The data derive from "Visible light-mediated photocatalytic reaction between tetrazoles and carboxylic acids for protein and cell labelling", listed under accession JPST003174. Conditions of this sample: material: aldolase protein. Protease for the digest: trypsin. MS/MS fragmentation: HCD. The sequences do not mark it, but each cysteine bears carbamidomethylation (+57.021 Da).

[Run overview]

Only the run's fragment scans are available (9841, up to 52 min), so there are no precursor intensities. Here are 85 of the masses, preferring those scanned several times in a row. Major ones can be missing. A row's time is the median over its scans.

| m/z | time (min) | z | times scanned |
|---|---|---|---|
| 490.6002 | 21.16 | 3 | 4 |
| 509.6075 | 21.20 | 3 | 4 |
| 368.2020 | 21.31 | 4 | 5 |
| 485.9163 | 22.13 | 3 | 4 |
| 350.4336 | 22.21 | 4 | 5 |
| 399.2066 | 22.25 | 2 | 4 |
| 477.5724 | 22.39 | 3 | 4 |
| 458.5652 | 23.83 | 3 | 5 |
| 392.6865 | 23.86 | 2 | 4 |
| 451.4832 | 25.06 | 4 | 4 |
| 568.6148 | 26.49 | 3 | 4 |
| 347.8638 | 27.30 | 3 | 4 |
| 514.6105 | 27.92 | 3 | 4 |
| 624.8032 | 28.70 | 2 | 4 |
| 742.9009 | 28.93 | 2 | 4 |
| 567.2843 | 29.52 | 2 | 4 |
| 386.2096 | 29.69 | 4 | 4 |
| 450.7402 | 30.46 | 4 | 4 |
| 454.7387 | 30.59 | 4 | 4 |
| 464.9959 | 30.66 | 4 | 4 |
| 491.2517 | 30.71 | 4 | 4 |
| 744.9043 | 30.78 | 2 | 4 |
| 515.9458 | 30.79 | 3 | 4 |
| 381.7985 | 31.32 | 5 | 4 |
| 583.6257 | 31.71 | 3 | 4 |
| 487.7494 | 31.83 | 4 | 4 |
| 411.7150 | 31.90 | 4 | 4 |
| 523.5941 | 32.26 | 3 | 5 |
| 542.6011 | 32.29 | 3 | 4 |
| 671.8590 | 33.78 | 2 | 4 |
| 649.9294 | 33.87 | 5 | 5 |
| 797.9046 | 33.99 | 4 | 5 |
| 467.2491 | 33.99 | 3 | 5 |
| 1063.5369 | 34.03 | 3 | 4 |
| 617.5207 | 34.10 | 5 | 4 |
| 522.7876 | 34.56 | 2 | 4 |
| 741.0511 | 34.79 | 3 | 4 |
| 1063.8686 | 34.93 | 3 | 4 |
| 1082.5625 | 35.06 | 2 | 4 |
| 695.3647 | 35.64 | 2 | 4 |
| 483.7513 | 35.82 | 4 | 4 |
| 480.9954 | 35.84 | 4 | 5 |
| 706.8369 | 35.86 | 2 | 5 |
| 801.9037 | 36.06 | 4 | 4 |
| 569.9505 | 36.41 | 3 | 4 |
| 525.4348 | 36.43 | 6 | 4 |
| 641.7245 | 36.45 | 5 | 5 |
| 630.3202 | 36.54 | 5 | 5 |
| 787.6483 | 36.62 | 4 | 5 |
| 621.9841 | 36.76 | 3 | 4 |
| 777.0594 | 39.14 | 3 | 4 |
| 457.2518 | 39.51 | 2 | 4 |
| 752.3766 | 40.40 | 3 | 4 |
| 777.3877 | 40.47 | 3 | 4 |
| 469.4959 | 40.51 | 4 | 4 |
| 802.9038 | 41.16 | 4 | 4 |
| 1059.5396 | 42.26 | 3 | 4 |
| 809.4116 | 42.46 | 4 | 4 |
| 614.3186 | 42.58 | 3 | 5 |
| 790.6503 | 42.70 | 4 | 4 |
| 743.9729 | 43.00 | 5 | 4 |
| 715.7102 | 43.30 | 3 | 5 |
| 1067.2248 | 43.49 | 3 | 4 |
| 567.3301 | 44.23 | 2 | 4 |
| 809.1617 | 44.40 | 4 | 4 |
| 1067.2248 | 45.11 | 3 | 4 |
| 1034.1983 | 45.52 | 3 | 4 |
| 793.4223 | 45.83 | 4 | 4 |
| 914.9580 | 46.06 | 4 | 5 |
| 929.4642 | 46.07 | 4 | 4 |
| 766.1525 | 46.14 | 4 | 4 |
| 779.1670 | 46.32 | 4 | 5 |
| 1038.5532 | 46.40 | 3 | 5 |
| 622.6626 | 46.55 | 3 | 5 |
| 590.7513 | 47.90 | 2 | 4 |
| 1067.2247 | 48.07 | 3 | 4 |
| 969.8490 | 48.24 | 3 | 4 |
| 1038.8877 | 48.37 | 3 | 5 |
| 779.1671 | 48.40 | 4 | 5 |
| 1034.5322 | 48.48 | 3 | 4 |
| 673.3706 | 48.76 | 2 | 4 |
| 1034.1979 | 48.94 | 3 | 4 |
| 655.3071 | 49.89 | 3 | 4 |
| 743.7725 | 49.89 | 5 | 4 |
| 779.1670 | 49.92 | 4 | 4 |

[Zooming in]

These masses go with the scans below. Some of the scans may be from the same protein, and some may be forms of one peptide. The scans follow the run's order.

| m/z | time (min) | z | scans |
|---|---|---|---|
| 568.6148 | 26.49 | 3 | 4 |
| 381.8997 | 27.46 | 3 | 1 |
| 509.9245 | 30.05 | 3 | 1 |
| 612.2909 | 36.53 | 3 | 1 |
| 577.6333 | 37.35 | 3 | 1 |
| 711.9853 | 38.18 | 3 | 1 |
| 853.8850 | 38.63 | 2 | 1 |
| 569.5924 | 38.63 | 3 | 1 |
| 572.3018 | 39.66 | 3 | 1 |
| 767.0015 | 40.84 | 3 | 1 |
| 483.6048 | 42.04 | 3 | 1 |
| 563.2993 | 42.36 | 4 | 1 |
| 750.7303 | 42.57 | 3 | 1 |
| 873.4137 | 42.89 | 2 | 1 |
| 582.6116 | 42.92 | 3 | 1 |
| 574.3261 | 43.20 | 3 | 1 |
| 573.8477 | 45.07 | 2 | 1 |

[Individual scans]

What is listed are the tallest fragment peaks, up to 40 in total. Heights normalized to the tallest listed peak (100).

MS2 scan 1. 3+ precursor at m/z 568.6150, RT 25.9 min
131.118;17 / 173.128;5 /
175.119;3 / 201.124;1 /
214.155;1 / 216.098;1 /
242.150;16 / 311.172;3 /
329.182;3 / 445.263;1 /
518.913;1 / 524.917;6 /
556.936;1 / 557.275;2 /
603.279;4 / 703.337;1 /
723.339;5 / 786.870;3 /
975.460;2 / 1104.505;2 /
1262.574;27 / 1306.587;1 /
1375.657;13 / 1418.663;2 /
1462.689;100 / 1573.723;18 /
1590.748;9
Fragment ions: no assignments
Proposed peptides: no confident match

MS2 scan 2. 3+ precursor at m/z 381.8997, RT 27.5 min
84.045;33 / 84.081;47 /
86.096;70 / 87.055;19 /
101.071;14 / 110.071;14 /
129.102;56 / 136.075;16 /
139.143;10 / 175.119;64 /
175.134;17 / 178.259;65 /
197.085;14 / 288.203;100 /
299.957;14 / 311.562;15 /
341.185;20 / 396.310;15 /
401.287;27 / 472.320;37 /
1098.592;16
Fragment ions:
175.119: y1
288.203: y2
401.287: y3
472.320: y4
84.045: Q-NH3 immonium
84.081: K-NH3 immonium
86.096: L/I immonium
87.055: N immonium
101.071: Q immonium
Proposed peptides:
1) KLTQSNAILR (medium, 75%)
2) KITQSNAILR (very low, 15%)

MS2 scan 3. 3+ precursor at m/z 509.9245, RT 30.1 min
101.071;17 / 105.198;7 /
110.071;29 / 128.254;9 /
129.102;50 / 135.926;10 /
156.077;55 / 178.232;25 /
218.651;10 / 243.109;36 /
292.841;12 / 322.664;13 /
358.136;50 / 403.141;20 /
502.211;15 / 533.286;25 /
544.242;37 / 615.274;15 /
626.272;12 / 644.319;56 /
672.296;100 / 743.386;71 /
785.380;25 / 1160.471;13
Fragment ions:
156.077: y1
243.109: y2
358.136: y3
544.242: y5
615.274: y6
672.296: y7
785.380: y8
644.319: b5
322.664: b5^2
743.386: b6
403.141: internal-NCQ
502.211: internal-NCQV
101.071: Q immonium
110.071: H immonium
Proposed peptides:
1) KLNCQVIGASVDSH (high, 99%)

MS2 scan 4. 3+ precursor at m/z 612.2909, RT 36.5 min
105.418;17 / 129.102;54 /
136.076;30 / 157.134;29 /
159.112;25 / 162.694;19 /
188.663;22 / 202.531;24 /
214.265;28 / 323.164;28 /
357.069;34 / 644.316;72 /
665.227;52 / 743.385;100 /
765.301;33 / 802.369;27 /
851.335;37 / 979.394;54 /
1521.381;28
Relative to scan 3, the neutral mass is about 307.10 Da heavier. The peaks in common include scan 3's b5 and b6. Shifted by that mass: that scan's y3 to 665.227 (y5 here), y5 to 851.335 (y7 here), y7 to 979.394 (y9 here).
Fragment ions:
665.227: y5
851.335: y7
979.394: y9
644.316: b5
743.385: b6
Proposed peptides:
1) KLNCQVIGASVDSHFC (fairly high, 90%)

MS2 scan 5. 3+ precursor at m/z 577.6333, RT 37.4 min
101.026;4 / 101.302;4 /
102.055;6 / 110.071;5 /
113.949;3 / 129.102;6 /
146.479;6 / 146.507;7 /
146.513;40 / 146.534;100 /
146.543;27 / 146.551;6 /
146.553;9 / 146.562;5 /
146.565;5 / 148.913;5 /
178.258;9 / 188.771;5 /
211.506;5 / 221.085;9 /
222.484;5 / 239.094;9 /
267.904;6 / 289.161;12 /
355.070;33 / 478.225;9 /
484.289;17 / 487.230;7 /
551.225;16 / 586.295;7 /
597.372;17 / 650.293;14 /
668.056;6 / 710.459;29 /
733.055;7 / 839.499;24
Fragment ions:
289.161: y2
551.225: y4
650.293: y5
484.289: b4
597.372: b5
710.459: b6
839.499: b7
487.230: y4-CH4SO
586.295: y5-CH4SO
102.055: E immonium
Proposed peptides:
1) IRVDILENQVM[Oxidation]DNR (high, 99%)

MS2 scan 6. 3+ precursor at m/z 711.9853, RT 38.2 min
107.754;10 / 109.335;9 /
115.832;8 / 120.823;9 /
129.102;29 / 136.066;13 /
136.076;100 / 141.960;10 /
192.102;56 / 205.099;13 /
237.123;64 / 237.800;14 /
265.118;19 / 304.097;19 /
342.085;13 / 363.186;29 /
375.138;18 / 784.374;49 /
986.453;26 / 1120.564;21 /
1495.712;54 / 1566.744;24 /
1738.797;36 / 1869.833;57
Fragment ions:
363.186: y3
1120.564: y9
1495.712: y12
1566.744: y13
1738.797: y15
1869.833: y16
265.118: b2
129.102: y1-H2O
237.123: a2
304.097: internal-MGD
136.076: Y immonium
Proposed peptides:
1) YTMGDAPDYDKSQWLSEK (fairly high, 90%)

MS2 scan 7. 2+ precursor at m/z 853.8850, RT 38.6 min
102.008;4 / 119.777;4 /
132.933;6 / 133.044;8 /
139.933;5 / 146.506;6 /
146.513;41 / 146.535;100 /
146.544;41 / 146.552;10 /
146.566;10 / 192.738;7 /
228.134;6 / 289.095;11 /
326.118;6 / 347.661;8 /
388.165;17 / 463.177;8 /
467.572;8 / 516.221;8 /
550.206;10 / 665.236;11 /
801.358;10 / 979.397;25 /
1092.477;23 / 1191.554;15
Relative to scan 4, this peptide measures about 128.10 Da lighter. The peaks in common include scan 4's y5 and y9. Moved by the same mass: scan 4's b5 to 516.221 (b4 here).
Fragment ions:
326.118: y2
463.177: y3
550.206: y4
665.236: y5
979.397: y9
1092.477: y10
1191.554: y11
228.134: b2
388.165: b3
516.221: b4
133.044: C(cam) immonium
Proposed peptides:
1) LNCQVIGASVDSHFC (high, 99%)

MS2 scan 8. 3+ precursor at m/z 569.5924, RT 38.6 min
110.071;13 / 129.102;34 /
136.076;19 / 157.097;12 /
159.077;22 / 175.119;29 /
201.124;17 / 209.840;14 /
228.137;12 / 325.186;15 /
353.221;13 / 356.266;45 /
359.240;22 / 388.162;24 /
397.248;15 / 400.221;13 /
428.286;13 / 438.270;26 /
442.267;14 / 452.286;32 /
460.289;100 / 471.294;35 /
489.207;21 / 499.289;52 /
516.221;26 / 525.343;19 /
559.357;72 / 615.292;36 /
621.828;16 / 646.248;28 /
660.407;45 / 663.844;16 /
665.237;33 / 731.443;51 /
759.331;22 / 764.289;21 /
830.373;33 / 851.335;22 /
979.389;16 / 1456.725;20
Same neutral mass as scan 7, at another charge and at about the same time. Shared peaks include scan 7's b2, b3, b4, y5 and y9.
Fragment ions:
665.237: y5
764.289: y6
851.335: y7
979.389: y9
228.137: b2
388.162: b3
516.221: b4
615.292: b5
110.071: H immonium
Proposed peptides:
1) LNCQVIGASVDSHFC (high, 99%)

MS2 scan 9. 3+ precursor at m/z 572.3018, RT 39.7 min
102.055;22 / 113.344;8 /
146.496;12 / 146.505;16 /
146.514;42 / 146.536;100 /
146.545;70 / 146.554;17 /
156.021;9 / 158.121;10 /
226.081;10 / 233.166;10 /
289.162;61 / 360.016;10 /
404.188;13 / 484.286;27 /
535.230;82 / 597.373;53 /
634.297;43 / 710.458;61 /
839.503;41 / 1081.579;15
Compared with scan 5, this peptide measures about 15.99 Da lighter. Shared peaks include that scan's b4, b5, b6, b7 and y2. Moved by the same mass: that scan's y4 to 535.230, y5 to 634.297.
Fragment ions:
289.162: y2
404.188: y3
535.230: y4
634.297: y5
484.286: b4
597.373: b5
710.458: b6
839.503: b7
102.055: E immonium
Proposed peptides:
1) IRVDILENQVMDNR (high, 99%)

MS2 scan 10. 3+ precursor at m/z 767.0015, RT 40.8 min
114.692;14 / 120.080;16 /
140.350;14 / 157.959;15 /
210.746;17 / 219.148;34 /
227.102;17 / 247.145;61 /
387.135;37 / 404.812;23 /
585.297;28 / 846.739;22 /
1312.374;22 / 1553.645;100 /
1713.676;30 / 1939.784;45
Fragment ions:
585.297: y4
1553.645: y12
1713.676: y13
1939.784: y15
247.145: b2
219.148: a2
227.102: internal-PE
387.135: internal-PEC
120.080: F immonium
Proposed peptides:
1) VFIPECPPDDNWEDHLCR (fairly high, 90%)

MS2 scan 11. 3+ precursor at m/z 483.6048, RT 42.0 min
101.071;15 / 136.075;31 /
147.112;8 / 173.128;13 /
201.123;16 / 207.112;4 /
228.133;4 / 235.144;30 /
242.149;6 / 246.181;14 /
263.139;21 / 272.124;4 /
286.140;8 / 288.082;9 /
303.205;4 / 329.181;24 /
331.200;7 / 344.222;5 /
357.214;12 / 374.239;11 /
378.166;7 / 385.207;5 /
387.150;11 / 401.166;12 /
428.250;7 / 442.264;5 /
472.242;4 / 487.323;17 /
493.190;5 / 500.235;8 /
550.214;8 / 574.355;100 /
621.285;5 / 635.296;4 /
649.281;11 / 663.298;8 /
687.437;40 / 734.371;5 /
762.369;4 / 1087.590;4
Fragment ions:
147.112: y1
246.181: y2
374.239: y3
487.323: y4
574.355: y5
687.437: y6
344.222: y6^2
1087.590: y10
263.139: b2
649.281: b6
762.369: b7
357.214: y3-NH3
235.144: a2
621.285: a6
734.371: a7
173.128: internal-IS-CO
201.123: internal-IS
228.133: internal-QV
242.149: internal-LQ
286.140: internal-DGL
288.082: internal-DDG
329.181: internal-SLQ
378.166: internal-YVD
387.150: internal-VDDG
401.166: internal-DDGL
428.250: internal-SLQV
442.264: internal-ISLQ
493.190: internal-YVDD
101.071: Q immonium
136.075: Y immonium
Proposed peptides:
1) VYVDDGLISLQVK (high, 99%)

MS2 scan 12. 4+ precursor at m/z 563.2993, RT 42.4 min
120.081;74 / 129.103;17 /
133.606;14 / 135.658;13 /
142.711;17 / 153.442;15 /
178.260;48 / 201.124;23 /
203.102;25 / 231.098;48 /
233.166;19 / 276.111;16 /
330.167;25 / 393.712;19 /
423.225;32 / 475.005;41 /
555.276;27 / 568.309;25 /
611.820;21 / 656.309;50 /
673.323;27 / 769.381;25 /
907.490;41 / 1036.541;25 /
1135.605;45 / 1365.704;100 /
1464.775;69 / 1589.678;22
Fragment ions:
907.490: y9
1036.541: y10
1135.605: y11
568.309: y11^2
1365.704: y13
1464.775: y14
673.323: b6
393.712: b7^2
129.103: y1-H2O
120.081: b2-H2O^2
656.309: b6-NH3
769.381: b7-NH3
201.124: internal-VT
203.102: internal-TE-CO
231.098: internal-TE
330.167: internal-VTE
Proposed peptides:
1) QKGPDFLVTEVENGGFLGSKK (fairly high, 90%)

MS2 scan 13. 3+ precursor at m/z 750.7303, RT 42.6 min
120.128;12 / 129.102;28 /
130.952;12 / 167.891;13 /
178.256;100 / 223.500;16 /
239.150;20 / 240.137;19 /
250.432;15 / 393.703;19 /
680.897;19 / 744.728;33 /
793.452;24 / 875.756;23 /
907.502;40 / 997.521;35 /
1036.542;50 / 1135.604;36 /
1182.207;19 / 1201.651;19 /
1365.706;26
The same neutral mass as scan 12, in a different charge state and at about the same time. Shared peaks include that scan's y9, y10, y11 and y13.
Fragment ions:
793.452: y8
907.502: y9
1036.542: y10
1135.604: y11
1365.706: y13
997.521: y19^2
129.102: y1-H2O
239.150: b2-H2O
240.137: b2-NH3
744.728: precursor-H2O^3
Proposed peptides:
1) QKGPDFLVTEVENGGFLGSKK (fairly high, 90%)

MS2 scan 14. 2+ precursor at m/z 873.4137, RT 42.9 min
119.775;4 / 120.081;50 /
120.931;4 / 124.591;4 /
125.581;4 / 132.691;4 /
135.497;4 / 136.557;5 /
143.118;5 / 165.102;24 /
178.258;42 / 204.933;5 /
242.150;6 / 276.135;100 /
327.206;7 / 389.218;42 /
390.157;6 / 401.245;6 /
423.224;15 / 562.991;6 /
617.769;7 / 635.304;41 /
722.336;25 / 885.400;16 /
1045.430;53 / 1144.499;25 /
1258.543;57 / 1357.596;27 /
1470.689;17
Fragment ions:
423.224: y3
635.304: y5
722.336: y6
885.400: y7
1045.430: y8
1144.499: y9
1258.543: y10
276.135: b2
389.218: b3
242.150: internal-QL
120.081: F immonium
Proposed peptides:
1) FQLVNVCYSPDFEK (high, 99%)

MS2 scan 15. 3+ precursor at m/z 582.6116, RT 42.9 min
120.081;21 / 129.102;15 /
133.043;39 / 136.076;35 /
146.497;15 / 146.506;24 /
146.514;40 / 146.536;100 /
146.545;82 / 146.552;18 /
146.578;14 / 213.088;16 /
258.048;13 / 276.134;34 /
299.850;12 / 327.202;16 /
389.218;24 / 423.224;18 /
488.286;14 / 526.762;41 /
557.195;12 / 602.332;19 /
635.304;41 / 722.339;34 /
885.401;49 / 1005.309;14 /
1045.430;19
The same neutral mass as scan 14, in a different charge state and at about the same time. Shared peaks include scan 14's b2, b3, y3, y5, y6, y7 and y8.
Fragment ions:
423.224: y3
635.304: y5
722.339: y6
885.401: y7
1045.430: y8
276.134: b2
389.218: b3
488.286: b4
602.332: b5
129.102: y1-H2O
327.202: internal-LVN
120.081: F immonium
133.043: C(cam) immonium
136.076: Y immonium
Proposed peptides:
1) FQLVNVCYSPDFEK (high, 99%)

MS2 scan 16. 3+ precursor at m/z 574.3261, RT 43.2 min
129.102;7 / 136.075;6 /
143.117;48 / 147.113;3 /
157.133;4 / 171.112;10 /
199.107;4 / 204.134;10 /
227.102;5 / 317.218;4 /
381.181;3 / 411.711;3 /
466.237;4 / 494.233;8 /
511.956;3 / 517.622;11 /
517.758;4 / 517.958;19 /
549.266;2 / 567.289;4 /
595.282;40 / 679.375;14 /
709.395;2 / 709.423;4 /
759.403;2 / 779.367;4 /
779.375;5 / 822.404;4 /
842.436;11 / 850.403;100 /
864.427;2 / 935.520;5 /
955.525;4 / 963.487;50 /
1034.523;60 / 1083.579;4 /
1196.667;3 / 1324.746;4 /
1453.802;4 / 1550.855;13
Fragment ions:
147.113: y1
204.134: y2
317.218: y3
679.375: y6
842.436: y7
955.525: y8
1083.579: y9
1196.667: y10
1324.746: y11
1453.802: y12
1550.855: y13
517.622: y13^3
171.112: b2
129.102: y1-H2O
143.117: a2
709.423: internal-PEKLQL
136.075: Y immonium
517.958: y13^3+i
Proposed peptides:
1) GLPEKLQLYSQFLGK (high, 99%)

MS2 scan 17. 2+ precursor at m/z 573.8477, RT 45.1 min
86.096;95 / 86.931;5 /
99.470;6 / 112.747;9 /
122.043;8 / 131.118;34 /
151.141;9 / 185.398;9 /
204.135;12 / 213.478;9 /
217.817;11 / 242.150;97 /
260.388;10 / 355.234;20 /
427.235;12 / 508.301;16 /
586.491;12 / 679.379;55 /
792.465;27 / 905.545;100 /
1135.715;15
Fragment ions:
204.135: y2
679.379: y6
792.465: y7
905.545: y8
242.150: b2
355.234: b3
508.301: y9-H2O^2
86.096: L/I immonium
Proposed peptides:
1) LQLLSQFLGK (fairly high, 90%)

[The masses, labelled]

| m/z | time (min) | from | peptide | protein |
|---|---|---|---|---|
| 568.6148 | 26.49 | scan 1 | no label | - |
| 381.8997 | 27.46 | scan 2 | KLTQSNAILR (I or L uncertain) | GSTM3 (or a close relative) |
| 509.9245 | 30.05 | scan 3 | KLNCQVIGASVDSH | PRDX1 |
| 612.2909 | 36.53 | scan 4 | KLNCQVIGASVDSHFC | PRDX1 |
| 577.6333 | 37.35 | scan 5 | IRVDILENQVM[Oxidation]DNR | GSTM3 |
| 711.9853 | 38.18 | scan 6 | YTMGDAPDYDKSQWLSEK | GSTM3 |
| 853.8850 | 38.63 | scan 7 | LNCQVIGASVDSHFC | PRDX1 |
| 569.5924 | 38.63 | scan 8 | LNCQVIGASVDSHFC | PRDX1 |
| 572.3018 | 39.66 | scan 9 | IRVDILENQVMDNR | GSTM3 |
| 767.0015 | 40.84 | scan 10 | VFIPECPPDDNWEDHLCR | PFKM |
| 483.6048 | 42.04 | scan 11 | VYVDDGLISLQVK | PKM |
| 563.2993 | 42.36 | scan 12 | QKGPDFLVTEVENGGFLGSKK | PKM |
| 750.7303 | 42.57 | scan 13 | QKGPDFLVTEVENGGFLGSKK | PKM |
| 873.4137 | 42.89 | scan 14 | FQLVNVCYSPDFEK | a variant or close relative of GSTM3 |
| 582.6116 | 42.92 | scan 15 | FQLVNVCYSPDFEK | a variant or close relative of GSTM3 |
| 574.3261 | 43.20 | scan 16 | GLPEKLQLYSQFLGK | GSTM3 |
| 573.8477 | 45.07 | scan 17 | LQLLSQFLGK | a variant or close relative of GSTM3 |

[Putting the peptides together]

- Scans 2, 5, 6, 9, 14, 15, 16 and 17: 6 peptides of Glutathione S-transferase (GSTM3, G1T0R9) or of its close relatives.
- Scans 3, 4, 7 and 8: 3 peptides of Peroxiredoxin-1 (PRDX1, G1SQ02). These scans cover residues 68-83 of its 199 residues.
- Scans 11, 12 and 13: 2 peptides of Pyruvate kinase PKM (PKM, P11974). These scans cover residues 174-207 of its 531 residues.